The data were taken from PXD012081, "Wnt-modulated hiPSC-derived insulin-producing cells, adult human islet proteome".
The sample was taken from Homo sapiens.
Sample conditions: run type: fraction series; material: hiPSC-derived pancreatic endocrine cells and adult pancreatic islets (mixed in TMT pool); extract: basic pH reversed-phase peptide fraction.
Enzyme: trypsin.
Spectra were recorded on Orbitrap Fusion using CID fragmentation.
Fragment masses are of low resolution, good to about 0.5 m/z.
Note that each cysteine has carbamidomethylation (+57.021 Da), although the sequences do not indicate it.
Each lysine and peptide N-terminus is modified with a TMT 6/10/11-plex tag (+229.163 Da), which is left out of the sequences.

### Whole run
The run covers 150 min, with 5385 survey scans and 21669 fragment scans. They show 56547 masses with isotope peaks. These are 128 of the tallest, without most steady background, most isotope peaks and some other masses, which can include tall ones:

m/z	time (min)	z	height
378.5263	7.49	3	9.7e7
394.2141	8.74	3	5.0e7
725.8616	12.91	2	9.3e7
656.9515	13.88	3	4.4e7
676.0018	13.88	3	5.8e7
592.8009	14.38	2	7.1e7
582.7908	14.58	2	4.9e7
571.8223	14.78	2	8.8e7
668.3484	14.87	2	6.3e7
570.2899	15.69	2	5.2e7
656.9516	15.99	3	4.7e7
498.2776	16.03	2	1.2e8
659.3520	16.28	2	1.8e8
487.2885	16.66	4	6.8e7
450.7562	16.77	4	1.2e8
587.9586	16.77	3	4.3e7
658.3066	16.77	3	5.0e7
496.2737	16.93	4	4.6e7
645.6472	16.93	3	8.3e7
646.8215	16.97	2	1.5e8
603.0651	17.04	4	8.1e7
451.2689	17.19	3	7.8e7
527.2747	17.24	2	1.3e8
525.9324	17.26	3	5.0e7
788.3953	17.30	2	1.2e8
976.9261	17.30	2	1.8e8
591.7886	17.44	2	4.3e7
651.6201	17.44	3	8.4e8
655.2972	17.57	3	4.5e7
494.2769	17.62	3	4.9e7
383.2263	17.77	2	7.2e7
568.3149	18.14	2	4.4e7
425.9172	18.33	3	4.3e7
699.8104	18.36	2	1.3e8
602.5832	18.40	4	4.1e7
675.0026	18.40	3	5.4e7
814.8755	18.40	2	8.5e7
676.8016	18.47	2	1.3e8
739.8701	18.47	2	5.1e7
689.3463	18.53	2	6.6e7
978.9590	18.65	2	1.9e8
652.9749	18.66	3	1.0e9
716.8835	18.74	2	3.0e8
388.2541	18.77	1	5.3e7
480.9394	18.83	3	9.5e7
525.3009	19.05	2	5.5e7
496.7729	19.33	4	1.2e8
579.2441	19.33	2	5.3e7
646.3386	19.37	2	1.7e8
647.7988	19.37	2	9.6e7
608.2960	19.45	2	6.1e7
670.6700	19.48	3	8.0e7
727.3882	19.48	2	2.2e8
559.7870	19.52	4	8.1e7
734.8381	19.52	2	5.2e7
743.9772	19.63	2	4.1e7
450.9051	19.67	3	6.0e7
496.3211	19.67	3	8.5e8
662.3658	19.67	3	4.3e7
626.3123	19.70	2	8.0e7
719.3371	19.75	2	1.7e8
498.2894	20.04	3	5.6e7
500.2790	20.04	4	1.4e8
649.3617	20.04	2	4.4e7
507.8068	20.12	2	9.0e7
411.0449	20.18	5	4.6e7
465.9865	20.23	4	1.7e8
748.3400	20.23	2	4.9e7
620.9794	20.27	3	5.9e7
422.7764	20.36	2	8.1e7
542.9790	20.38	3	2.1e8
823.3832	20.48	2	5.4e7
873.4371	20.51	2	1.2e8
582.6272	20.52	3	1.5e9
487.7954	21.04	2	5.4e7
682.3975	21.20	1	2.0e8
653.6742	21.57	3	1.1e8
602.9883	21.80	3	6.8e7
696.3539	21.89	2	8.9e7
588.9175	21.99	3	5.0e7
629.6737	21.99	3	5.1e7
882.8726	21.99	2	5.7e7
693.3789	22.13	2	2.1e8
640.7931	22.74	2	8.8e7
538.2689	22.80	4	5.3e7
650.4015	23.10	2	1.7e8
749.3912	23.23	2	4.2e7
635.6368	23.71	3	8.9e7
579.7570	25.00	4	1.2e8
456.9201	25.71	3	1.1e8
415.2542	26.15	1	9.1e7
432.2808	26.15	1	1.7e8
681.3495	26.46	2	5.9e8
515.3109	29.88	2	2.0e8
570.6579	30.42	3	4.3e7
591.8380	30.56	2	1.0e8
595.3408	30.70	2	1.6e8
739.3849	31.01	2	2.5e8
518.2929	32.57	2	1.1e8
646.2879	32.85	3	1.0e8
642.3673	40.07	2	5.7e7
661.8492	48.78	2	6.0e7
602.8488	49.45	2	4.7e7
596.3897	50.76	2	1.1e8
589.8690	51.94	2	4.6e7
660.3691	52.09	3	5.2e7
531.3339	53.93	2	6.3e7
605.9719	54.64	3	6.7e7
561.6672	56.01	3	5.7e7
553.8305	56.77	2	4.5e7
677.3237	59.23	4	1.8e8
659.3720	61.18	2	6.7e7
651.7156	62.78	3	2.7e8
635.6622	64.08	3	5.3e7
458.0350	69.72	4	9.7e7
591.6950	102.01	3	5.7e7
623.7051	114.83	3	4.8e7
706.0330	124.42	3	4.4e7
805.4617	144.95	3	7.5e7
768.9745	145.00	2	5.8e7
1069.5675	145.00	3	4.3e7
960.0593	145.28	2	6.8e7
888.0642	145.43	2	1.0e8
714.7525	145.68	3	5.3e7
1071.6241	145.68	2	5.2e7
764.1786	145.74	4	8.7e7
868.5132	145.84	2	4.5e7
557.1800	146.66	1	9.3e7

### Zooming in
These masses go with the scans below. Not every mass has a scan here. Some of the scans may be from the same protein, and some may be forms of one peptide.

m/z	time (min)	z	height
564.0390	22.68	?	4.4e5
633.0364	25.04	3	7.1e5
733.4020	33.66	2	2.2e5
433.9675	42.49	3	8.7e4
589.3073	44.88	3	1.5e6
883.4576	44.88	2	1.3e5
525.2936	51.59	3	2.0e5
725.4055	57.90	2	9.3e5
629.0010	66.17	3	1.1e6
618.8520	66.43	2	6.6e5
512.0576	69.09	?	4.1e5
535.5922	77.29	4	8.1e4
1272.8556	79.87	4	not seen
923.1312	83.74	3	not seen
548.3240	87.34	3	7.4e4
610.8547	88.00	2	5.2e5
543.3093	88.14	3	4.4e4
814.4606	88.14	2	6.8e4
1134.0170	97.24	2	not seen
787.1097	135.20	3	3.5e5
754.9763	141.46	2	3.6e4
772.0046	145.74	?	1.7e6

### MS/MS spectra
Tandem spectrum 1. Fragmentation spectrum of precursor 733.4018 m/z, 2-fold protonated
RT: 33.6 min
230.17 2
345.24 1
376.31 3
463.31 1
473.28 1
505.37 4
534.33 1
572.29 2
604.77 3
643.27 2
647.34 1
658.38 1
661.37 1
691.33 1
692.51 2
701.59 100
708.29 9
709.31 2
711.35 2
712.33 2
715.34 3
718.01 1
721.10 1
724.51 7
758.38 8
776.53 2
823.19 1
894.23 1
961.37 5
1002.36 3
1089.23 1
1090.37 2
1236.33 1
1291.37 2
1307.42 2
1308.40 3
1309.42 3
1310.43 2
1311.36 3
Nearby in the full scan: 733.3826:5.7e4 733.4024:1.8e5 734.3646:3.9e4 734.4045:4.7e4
Interpretation: M(ox)SPEELASK
Assignment confidence: fairly high
From: PHD finger protein 3 (PHF3, Q92576)
Ions assigned:
y1 +K 376.31
y2 +S 463.31
y3 +A 534.33
y7 1002.36
y5-H2O 758.38
precursor-H2O^2 724.51

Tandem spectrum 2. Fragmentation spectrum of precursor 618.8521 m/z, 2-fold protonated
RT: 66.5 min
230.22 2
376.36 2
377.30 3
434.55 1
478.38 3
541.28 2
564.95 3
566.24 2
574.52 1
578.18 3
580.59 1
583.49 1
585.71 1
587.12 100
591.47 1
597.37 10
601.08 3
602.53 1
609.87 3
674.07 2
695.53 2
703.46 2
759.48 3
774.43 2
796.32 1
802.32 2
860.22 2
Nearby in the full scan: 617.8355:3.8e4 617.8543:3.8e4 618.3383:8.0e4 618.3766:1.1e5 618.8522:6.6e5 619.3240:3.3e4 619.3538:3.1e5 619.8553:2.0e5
Interpretation: FTPGAVM(ox)LR
Assignment confidence: fairly high
From: Zinc finger CCCH domain-containing protein 13 (ZC3H13, Q5T200)
Ions assigned:
y7 759.48
b1 +F 377.30
b2 +T 478.38
b5 +PGA 703.46
precursor-H2O^2 609.87

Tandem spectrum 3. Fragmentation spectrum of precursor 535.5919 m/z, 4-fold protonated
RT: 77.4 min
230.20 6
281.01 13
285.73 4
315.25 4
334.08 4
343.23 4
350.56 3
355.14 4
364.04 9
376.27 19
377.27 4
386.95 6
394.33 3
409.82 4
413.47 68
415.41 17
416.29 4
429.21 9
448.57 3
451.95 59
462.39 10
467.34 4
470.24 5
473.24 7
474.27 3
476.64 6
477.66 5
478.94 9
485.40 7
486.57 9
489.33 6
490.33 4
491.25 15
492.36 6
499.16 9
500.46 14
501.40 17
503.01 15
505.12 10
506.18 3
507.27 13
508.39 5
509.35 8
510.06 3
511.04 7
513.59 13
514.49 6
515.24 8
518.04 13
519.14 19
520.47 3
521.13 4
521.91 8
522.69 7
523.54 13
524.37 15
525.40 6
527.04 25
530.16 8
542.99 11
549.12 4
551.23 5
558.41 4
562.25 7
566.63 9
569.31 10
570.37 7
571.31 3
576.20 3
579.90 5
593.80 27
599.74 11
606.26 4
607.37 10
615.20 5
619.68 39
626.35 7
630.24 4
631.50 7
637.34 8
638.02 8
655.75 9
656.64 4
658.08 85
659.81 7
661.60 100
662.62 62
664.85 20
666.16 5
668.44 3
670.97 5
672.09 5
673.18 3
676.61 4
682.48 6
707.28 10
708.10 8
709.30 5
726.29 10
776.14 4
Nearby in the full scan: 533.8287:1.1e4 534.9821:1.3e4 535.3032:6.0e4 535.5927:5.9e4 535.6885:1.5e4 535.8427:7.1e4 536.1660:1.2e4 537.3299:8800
Interpretation: LKSDVALEVPPKR
Assignment confidence: fairly high
From: Lymphoid-specific helicase (HELLS, Q9NRZ9)
Ions assigned:
y4 726.29
y9^2 619.68
b1 +L 343.23
b5^2 501.40
b8^2 +ALE 658.08
y9^3 or y5^2 413.47
b4^2 or y10^3 451.95

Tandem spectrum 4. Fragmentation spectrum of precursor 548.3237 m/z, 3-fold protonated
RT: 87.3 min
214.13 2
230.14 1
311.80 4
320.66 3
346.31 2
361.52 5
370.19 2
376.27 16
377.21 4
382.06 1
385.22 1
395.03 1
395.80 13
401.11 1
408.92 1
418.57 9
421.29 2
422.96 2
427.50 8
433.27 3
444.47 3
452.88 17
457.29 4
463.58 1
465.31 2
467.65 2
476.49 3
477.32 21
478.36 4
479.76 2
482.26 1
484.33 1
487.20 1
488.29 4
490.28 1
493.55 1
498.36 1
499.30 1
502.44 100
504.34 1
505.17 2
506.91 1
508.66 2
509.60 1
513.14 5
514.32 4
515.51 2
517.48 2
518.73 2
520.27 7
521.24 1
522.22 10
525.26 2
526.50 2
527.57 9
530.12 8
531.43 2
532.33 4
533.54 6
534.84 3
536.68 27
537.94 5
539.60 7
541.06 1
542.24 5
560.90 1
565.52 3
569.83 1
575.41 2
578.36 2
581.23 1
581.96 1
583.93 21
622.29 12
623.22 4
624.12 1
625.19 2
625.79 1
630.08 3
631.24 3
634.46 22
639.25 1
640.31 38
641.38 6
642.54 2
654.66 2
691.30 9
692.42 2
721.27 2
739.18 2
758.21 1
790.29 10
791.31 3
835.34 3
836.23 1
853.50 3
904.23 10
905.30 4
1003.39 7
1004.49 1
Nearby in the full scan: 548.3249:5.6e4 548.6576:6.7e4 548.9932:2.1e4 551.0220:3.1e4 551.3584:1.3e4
Interpretation: YGQLVNVYTK
Assignment confidence: high
From: Huntingtin-interacting protein 1-related protein (HIP1R, O75146)
Ions assigned:
y1 +K 376.27
y2 +T 477.32
y3 +Y 640.31
y5 +NV 853.50
b3 +YGQ 578.36
b4 +L 691.30
b5 +V 790.29
b5^2 395.80
b6 +N 904.23
b6^2 452.88
b7 +V 1003.39
b7^2 502.44
b8^2 +Y 583.93
b9^2 +T 634.46
y3-H2O 622.29
y5-H2O^2 or y5-NH3^2 418.57
y1 iso1 377.21
y2 iso1 478.36
y3-H2O iso1 623.22
y3 iso1 641.38
b4 iso1 692.42
b5 iso1 791.31
b6 iso1 905.30
b7 iso1 1004.49

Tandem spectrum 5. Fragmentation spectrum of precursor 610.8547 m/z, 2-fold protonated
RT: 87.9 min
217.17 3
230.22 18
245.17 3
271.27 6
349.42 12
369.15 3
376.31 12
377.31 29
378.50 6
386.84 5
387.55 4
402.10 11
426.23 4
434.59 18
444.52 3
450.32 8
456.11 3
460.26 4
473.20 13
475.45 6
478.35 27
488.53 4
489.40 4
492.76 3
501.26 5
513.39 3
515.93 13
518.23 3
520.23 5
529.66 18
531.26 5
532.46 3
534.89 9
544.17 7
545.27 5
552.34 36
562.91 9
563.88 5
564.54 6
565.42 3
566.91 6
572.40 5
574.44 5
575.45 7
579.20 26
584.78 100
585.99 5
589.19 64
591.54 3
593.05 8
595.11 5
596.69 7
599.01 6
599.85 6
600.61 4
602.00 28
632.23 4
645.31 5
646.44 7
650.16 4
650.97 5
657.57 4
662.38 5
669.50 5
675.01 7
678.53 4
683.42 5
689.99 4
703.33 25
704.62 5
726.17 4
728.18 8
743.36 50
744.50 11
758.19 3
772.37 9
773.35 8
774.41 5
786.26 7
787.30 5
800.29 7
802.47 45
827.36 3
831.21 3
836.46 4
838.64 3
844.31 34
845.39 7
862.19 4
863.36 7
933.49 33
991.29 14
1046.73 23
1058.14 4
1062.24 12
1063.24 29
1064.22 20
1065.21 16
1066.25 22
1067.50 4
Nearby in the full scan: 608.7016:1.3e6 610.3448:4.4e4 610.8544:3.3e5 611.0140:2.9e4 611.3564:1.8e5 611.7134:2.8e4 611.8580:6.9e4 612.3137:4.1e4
Against scan 2, this peptide measures about 15.99 Da lighter. Shared peaks include scan 2's b1, b2 and b5. Moved by the same mass: scan 2's y7 to 743.36.
Interpretation: FTPGAVMLR
Assignment confidence: high
From: Zinc finger CCCH domain-containing protein 13 (ZC3H13, Q5T200)
Ions assigned:
y4 518.23
y5 +A 589.19
y6 +G 646.44
y7 +P 743.36
y8 +T 844.31
b1 +F 377.31
b2 +T 478.35
b3 +P 575.45
b4 +G 632.23
b5 +A 703.33
b6 +V 802.47
b7 +M 933.49
b8 +L 1046.73
y3-NH3 402.10
y4-NH3 501.26
b2-H2O 460.26
a1 349.42
a2 450.32
precursor-H2O^2 602.00
b1 iso1 378.50
y7 iso1 744.50
y8 iso1 845.39

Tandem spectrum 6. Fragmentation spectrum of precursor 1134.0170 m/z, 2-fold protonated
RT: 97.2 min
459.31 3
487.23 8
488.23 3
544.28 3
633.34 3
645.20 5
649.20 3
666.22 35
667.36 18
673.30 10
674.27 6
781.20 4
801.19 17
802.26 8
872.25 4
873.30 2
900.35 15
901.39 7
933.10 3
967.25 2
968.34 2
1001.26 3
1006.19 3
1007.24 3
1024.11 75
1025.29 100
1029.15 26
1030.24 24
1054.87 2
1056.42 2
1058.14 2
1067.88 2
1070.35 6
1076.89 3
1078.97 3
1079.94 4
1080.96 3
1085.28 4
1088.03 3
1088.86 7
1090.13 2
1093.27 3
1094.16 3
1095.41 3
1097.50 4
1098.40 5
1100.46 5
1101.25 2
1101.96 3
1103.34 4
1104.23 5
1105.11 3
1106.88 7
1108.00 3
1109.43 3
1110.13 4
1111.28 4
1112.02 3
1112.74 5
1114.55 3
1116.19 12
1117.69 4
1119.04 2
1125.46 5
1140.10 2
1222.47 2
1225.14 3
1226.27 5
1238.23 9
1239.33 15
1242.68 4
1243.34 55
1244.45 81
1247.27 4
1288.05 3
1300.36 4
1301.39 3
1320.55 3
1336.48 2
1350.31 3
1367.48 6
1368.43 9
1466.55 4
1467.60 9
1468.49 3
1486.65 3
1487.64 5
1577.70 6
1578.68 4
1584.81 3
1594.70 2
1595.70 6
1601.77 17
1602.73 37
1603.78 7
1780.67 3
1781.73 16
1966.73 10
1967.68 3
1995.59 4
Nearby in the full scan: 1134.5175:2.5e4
Interpretation: AGEGEQVEVDGWDCSFPR
Assignment confidence: high
From: Speckle targeted PIP5K1A-regulated poly(A) polymerase (TUT1, Q9H6E5)
Ions assigned:
y5 666.22
y6 +D 781.20
y7 +W 967.25
y8 +G 1024.11
y10 +VD 1238.23
y11 +E 1367.48
y12 +V 1466.55
y13 +Q 1594.70
y15 +GE 1780.67
y17 +GE 1966.73
b3 +AGE 487.23
b4 +G 544.28
b5 +E 673.30
b6 +Q 801.19
b7 +V 900.35
b8 +E 1029.15
b10 +VD 1243.34
b12 +GW 1486.65
b13 +D 1601.77
y5-NH3 649.20
a3 459.31
a5 645.20
y5 iso1 667.36
b5 iso1 674.27
b6 iso1 802.26
b7 iso1 901.39
y17 iso1 1967.68

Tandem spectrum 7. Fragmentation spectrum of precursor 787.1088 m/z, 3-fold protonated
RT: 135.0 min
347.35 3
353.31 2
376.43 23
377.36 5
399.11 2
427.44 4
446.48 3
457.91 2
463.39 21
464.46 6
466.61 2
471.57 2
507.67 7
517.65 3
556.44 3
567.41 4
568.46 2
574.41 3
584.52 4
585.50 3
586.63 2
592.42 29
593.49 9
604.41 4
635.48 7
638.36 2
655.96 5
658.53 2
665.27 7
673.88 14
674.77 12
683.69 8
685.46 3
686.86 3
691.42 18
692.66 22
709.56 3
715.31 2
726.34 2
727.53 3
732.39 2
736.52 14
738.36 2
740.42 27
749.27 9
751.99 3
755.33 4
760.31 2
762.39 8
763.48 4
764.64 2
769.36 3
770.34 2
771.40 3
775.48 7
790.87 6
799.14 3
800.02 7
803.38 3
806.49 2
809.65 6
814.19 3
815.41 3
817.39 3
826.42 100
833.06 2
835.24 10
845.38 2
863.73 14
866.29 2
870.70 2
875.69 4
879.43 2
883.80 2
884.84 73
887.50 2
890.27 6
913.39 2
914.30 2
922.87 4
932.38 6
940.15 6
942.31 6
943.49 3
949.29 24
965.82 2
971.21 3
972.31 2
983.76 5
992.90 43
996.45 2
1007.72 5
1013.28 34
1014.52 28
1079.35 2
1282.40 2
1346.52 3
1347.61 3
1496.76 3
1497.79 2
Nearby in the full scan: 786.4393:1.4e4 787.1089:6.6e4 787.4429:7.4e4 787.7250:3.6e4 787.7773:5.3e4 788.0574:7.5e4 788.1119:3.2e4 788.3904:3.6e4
Interpretation: AGLLTEQAPGDTLTAVESK
Assignment confidence: high
From: Vacuolar protein sorting-associated protein 33B (VPS33B, Q9H267)
Ions assigned:
y1 +K 376.43
y2 +S 463.39
y3 +E 592.42
y4 +V 691.42
y5 +A 762.39
y6 +T 863.73
y11^2 673.88
y12^2 +A 709.56
b5 685.46
b12^2 692.66
b13 +L 1496.76
b13^2 749.27
b15^2 +TA 835.24
b16^2 +V 884.84
b17^2 +E 949.29
b18^2 +S 992.90
y3-H2O 574.41
b15-H2O^2 826.42
y1 iso1 377.36
y2 iso1 464.46
y3 iso1 593.49
y5 iso1 763.48
b13 iso1 1497.79

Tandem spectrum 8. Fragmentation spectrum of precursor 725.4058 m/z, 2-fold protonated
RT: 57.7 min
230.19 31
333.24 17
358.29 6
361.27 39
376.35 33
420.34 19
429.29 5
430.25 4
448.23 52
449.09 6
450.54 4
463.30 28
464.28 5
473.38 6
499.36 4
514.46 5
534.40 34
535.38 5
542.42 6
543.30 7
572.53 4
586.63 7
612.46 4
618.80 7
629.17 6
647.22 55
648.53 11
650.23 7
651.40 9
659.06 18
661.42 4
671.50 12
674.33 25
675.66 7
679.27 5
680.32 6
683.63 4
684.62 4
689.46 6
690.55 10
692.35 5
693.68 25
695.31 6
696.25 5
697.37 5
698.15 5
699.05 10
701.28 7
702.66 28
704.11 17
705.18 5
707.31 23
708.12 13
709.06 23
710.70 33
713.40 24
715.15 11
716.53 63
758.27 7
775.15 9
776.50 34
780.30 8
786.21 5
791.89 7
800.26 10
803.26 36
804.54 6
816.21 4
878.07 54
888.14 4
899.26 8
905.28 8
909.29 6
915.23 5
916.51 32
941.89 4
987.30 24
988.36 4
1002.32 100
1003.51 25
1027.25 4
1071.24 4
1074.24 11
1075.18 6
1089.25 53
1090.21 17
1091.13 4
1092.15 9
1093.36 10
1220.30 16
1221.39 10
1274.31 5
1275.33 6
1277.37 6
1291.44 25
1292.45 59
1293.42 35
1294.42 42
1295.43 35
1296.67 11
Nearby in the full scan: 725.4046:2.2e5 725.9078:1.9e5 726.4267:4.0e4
Against scan 1, the neutral mass is about 15.99 Da lighter. Shared peaks include scan 1's y1, y2, y3 and y7.
Interpretation: MSPEELASK
Assignment confidence: high
From: PHD finger protein 3 (PHF3, Q92576)
Ions assigned:
y1 +K 376.35
y2 +S 463.30
y3 +A 534.40
y4 +L 647.22
y5 +E 776.50
y7 +PE 1002.32
y8 +S 1089.25
b1 +M 361.27
b2 +S 448.23
b4 +PE 674.33
b5 +E 803.26
b6 +L 916.51
b7 +A 987.30
y1-H2O 358.29
a1 333.24
a2 420.34
precursor-H2O^2 716.53
b2 iso1 449.09
y2 iso1 464.28
y3 iso1 535.38
b7 iso1 988.36
y7 iso1 1003.51
y8 iso1 1090.21

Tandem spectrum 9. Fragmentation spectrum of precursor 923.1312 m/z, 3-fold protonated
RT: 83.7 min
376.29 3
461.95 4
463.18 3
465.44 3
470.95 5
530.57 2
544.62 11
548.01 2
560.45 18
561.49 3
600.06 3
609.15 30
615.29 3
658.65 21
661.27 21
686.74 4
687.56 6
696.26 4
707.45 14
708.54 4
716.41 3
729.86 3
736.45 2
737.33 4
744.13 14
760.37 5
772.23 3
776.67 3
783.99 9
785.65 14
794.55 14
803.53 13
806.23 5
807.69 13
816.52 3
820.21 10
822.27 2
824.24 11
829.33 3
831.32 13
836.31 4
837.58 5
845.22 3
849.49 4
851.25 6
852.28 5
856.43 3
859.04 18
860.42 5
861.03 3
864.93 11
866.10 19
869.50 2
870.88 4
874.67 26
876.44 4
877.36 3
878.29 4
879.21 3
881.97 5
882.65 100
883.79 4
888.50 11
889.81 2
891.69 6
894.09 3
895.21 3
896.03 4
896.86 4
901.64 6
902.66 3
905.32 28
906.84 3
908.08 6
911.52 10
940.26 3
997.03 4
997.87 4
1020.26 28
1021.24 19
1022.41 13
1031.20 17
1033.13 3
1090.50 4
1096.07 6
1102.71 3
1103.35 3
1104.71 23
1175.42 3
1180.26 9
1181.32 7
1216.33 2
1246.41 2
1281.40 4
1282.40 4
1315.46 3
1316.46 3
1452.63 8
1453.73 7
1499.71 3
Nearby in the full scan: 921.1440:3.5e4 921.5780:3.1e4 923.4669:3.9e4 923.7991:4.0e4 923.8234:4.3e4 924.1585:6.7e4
Interpretation: GSAVATSHFEVGNTCPSEFPSK
Assignment confidence: high
From: PHD finger protein 3 (PHF3, Q92576)
Ions assigned:
y1 +K 376.29
y3 +PS 560.45
y4 +F 707.45
y11 1452.63
y12^2 +V 776.67
b5 615.29
b6 +T 716.41
b7 +S 803.53
b10^2 +HFE 609.15
b11^2 +V 658.65
b13^2 +GN 744.13
b14^2 +T 794.55
b15^2 +C 874.67
b18^2 +PSE 1031.20
b19^2 +F 1104.71
b9^2 or b4 544.62
b14-H2O^2 or b7-H2O 785.65
y3 iso1 561.49
y4 iso1 708.54
y11 iso1 1453.73

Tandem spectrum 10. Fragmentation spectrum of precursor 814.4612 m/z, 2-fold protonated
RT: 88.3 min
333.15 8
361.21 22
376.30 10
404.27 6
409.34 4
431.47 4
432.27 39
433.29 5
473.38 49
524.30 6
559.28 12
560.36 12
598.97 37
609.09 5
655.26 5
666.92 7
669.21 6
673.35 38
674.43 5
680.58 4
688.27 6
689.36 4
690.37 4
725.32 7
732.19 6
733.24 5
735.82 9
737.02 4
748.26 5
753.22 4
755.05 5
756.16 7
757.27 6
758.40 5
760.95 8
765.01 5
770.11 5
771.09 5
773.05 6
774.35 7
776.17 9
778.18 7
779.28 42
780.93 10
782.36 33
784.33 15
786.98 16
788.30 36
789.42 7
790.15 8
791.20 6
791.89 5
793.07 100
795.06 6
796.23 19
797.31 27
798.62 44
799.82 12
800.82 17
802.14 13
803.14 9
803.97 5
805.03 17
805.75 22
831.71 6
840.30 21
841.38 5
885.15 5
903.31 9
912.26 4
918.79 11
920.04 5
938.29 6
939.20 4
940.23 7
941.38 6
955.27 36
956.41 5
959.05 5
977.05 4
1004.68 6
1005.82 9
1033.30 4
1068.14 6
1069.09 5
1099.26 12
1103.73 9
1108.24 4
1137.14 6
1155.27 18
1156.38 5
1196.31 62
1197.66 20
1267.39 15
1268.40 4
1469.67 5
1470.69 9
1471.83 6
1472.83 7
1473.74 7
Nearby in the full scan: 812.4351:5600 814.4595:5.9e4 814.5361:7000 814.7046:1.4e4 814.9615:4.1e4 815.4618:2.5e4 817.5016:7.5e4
Interpretation: MAPPVDDLSPK
Assignment confidence: high
From: PHD finger protein 3 (PHF3, Q92576)
Ions assigned:
y1 +K 376.30
y2 +P 473.38
y3 +S 560.36
y4 +L 673.35
y5 +D 788.30
y6 +D 903.31
y8 +PV 1099.26
y9 +P 1196.31
y9^2 598.97
y10 +A 1267.39
b1 +M 361.21
b2 +A 432.27
b5 +PPV 725.32
b6 +D 840.30
b7 +D 955.27
b9 +LS 1155.27
y4-H2O 655.26
a1 333.15
b2 iso1 433.29
y4 iso1 674.43
y5 iso1 789.42
b6 iso1 841.38
b7 iso1 956.41
b9 iso1 1156.38
y10 iso1 1268.40

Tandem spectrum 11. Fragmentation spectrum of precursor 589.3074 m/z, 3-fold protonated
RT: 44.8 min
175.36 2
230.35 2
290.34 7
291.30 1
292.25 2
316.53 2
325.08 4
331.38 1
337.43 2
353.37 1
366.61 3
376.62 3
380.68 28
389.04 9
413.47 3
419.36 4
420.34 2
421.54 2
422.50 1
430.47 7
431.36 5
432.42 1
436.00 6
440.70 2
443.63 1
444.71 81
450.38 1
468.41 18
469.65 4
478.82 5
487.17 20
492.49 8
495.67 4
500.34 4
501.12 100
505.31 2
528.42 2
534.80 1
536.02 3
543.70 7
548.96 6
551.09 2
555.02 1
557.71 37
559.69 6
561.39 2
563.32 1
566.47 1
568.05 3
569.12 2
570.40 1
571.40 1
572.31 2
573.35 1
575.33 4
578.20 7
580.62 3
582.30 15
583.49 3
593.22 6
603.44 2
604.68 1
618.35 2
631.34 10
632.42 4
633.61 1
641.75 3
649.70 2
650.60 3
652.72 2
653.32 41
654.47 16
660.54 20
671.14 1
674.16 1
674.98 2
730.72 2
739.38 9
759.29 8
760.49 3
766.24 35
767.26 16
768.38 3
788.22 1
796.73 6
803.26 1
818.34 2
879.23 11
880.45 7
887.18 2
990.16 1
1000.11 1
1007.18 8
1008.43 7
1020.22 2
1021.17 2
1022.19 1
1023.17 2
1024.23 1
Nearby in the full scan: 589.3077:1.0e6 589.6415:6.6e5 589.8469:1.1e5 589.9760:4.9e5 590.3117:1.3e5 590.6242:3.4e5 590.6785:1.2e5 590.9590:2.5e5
Interpretation: THYQQLLAYEDR
Assignment confidence: high
From: UDP-GlcNAc:betaGal beta-1,3-N-acetylglucosaminyltransferase 7 (B3GNT7, Q8NFL0)
Ions assigned:
y2 +DR 290.34
y3 +E 419.36
y4 +Y 582.30
y5 +A 653.32
y6 +L 766.24
y7 +L 879.23
b2 +TH 468.41
b3 +Y 631.34
b4 +Q 759.29
b4^2 380.68
b5^2 +Q 444.71
b6^2 +L 501.12
b7^2 +L 557.71
b10^2 +AYE 739.38
b3 iso1 632.42
y5 iso1 654.47
b4 iso1 760.49
y6 iso1 767.26

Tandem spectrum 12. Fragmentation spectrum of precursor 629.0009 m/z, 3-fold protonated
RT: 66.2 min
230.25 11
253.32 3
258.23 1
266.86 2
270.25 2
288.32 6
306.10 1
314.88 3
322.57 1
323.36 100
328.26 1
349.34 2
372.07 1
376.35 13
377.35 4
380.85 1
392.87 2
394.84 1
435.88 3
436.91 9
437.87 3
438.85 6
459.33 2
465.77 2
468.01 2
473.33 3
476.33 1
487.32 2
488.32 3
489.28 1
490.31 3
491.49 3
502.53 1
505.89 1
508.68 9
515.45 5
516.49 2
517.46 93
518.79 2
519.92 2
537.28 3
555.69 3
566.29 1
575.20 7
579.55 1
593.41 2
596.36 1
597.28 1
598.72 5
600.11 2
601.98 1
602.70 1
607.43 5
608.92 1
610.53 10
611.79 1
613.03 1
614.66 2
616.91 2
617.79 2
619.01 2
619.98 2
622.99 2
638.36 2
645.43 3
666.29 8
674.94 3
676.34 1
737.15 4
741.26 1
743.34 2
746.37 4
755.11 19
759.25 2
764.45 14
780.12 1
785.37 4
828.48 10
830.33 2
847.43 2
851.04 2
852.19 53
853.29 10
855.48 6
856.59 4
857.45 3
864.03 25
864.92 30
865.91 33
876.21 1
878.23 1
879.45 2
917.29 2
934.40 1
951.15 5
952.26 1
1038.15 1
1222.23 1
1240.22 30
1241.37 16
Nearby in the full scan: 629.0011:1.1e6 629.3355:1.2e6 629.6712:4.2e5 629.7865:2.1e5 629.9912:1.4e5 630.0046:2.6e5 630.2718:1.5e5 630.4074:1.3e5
Interpretation: FCEADVSSDLRK
Assignment confidence: high
From: Histone PARylation factor 1 (HPF1, Q9NWY4) (or a close relative)
Ions assigned:
y1 +K 376.35
y3 +LR 645.43
y3^2 323.36
y7^2 517.46
y9^2 +AD 610.53
y10^2 +E 674.94
b2 +FC 537.28
b3 +E 666.29
b4 +A 737.15
b5 +D 852.19
b9 1240.22
y4-NH3 743.34
y5-NH3 830.33
y7-NH3^2 or y7-H2O^2 508.68
y11^2 or b11^2 755.11
b5 iso1 853.29
b9 iso1 1241.37

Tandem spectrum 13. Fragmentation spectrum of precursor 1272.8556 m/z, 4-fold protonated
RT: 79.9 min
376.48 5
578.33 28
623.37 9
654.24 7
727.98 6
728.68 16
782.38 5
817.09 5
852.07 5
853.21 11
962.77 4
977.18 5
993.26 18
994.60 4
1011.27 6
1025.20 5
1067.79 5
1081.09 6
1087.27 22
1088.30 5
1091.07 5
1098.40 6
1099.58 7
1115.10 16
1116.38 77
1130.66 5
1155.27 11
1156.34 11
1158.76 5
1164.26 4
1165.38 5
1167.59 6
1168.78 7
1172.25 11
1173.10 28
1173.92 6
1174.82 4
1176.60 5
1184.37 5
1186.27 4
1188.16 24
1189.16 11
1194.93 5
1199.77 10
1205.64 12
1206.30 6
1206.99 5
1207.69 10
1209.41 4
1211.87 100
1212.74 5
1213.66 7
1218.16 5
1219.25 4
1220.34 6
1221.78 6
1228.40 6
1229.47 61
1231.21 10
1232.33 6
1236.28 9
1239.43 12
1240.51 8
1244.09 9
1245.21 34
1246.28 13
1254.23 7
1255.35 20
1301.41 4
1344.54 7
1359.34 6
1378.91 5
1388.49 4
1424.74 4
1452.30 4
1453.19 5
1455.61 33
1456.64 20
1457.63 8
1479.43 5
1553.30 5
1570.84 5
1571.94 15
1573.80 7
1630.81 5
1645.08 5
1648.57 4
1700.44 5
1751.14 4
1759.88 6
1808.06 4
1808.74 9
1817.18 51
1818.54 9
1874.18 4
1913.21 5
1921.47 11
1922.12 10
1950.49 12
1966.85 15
Interpretation: QEKPVN(deam)GEDKGDSGVDTQNSEGNADEEDPLGPNCYYDK
Assignment confidence: fairly high
From: Protein LSM14 homolog A (LSM14A, Q8ND56)
Ions assigned:
y3 +YDK 654.24
y4 +Y 817.09
y5 +C 977.18
y7 +PN 1188.16
y8 +G 1245.21
y8^2 623.37
y10 +PL 1455.61
y30^2 1874.18
b6 1155.27
b6^2 578.33
b12^2 993.26
b15^2 +SGV 1115.10
b16^2 +D 1172.25
b21^2 1452.30
b25^2 1630.81
b27^2 +EE 1759.88
b28^3 +D 1211.87
b30^2 +PL 1922.12
b31^2 +G 1950.49
y8-NH3 1228.40
b9^2 or y10^2 728.68
b28^2 or y29^2 1817.18
y7 iso1 1189.16
y8 iso1 1246.28

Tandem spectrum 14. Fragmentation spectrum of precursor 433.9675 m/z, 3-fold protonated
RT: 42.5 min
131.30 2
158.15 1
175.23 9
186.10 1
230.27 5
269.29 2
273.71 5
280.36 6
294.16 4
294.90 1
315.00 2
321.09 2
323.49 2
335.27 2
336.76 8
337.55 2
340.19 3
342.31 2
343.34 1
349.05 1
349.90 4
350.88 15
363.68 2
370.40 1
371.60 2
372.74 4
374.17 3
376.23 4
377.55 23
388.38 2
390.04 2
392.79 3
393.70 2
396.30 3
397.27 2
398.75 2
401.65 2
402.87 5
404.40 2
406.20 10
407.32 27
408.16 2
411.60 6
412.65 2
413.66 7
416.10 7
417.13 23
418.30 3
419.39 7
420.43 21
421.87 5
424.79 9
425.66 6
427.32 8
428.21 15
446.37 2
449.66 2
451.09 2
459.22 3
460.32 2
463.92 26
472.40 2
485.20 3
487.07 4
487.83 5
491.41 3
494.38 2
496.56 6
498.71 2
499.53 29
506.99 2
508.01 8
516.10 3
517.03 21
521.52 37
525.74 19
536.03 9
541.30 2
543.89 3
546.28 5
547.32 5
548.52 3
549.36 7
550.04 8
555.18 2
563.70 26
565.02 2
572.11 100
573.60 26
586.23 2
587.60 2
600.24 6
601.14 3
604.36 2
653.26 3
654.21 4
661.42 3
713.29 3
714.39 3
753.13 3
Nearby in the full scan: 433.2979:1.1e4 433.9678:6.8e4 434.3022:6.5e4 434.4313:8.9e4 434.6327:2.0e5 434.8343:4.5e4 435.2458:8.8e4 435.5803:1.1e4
Interpretation: KLLLAQR
Assignment confidence: high
From: A-kinase anchor protein 17A (AKAP17A, Q02040)
Ions assigned:
y1 +R 175.23
y3 +AQ 374.17
b2^2 +KL 350.88
b3^2 +L 407.32
b4^2 +L 463.92
b5^2 +A 499.53
b6^2 +Q 563.70
precursor-H2O^3 428.21

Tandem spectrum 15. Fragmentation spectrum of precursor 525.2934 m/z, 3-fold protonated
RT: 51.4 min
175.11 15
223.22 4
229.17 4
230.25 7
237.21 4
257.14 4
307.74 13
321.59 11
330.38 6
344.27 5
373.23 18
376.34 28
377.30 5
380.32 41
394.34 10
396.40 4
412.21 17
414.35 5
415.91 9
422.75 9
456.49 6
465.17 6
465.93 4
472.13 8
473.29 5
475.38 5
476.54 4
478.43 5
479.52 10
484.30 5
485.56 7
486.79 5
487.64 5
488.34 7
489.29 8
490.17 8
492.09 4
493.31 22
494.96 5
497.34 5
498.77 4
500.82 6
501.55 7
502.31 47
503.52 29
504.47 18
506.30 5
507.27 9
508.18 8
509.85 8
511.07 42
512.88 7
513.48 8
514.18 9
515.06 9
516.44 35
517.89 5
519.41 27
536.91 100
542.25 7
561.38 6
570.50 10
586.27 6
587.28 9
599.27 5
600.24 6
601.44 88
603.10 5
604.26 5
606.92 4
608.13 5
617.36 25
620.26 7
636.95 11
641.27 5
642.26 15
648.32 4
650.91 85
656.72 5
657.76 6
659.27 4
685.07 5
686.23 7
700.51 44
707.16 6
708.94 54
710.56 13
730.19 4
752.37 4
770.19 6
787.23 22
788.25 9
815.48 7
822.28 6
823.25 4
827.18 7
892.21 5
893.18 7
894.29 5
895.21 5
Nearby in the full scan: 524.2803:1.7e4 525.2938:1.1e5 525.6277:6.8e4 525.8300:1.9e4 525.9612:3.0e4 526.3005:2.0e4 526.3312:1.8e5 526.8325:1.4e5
Interpretation: RSWQGLDEVVR
Assignment confidence: high
From: Vacuolar protein sorting-associated protein 33B (VPS33B, Q9H267)
Ions assigned:
y1 +R 175.11
y3 +VV 373.23
y4 +E 502.31
y5 +D 617.36
b3 +RSW 659.27
b5^2 +QG 422.75
b6^2 +L 479.52
b7^2 +D 536.91
b8^2 +E 601.44
b9^2 +V 650.91
b10^2 +V 700.51
y4-H2O 484.30
y7^2 or b4^2 394.34
precursor-H2O^3 519.41

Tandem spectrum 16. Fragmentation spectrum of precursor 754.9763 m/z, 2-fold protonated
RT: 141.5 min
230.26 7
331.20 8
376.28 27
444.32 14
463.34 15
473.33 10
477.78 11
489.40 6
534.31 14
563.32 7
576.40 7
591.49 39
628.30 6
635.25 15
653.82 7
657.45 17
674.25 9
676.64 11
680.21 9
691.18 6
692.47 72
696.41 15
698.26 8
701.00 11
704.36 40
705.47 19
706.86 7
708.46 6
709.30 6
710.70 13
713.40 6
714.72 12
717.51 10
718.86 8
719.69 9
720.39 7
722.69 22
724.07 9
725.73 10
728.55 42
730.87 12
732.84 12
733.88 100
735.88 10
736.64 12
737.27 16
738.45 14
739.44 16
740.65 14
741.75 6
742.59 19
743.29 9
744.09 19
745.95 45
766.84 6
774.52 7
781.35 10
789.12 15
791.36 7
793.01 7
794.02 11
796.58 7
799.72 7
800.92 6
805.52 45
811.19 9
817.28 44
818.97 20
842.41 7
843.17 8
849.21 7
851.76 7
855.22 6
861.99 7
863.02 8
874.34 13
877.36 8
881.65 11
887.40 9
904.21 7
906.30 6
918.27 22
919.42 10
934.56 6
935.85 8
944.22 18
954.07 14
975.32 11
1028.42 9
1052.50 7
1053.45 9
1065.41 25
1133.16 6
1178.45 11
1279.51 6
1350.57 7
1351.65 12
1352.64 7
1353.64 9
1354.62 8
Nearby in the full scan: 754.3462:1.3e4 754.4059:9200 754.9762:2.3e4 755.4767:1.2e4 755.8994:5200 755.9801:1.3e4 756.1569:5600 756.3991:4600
Interpretation: TLFLLGTASK
Assignment confidence: high
From: UDP-GlcNAc:betaGal beta-1,3-N-acetylglucosaminyltransferase 7 (B3GNT7, Q8NFL0)
Ions assigned:
y1 +K 376.28
y2 +S 463.34
y3 +A 534.31
y4 +T 635.25
y5 +G 692.47
y6 +L 805.52
y8 +FL 1065.41
b1 +T 331.20
b2 +L 444.32
b3 +F 591.49
b4 +L 704.36
b5 +L 817.28
b5-H2O 799.72
a3 563.32
precursor-H2O^2 745.95
b4 iso1 705.47

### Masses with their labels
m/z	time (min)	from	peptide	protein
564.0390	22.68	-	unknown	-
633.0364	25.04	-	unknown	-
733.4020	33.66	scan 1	M(ox)SPEELASK	PHF3
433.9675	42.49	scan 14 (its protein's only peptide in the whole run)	KLLLAQR	AKAP17A (rests on one peptide)
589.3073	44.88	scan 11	THYQQLLAYEDR	B3GNT7
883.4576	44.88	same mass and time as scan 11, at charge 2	THYQQLLAYEDR	B3GNT7
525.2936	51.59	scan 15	RSWQGLDEVVR	VPS33B
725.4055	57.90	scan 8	MSPEELASK	PHF3
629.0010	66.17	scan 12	FCEADVSSDLRK	HPF1 (or a close relative)
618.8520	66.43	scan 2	FTPGAVM(ox)LR	ZC3H13
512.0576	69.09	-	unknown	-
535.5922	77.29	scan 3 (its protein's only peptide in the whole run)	LKSDVALEVPPKR	HELLS (rests on one peptide)
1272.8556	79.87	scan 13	QEKPVN(deam)GEDKGDSGVDTQNSEGNADEEDPLGPNCYYDK	LSM14A
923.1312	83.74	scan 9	GSAVATSHFEVGNTCPSEFPSK	PHF3
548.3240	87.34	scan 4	YGQLVNVYTK	HIP1R
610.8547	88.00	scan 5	FTPGAVMLR	ZC3H13
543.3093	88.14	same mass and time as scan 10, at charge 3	MAPPVDDLSPK	PHF3
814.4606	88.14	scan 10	MAPPVDDLSPK	PHF3
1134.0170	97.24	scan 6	AGEGEQVEVDGWDCSFPR	TUT1
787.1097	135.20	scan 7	AGLLTEQAPGDTLTAVESK	VPS33B
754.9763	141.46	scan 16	TLFLLGTASK	B3GNT7
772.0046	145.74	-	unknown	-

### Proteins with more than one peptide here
- Scans 1, 8, 9 and 10: 3 peptides of PHD finger protein 3 (PHF3, Q92576). These scans cover residues 1013-1021, 1125-1135 and 1757-1778 of its 2039 residues.
- Scans 7 and 15: 2 peptides of Vacuolar protein sorting-associated protein 33B (VPS33B, Q9H267). These scans cover residues 440-458 and 532-542 of its 617 residues.
- Scans 11 and 16: 2 peptides of UDP-GlcNAc:betaGal beta-1,3-N-acetylglucosaminyltransferase 7 (B3GNT7, Q8NFL0). These scans cover residues 173-182 and 187-198 of its 401 residues.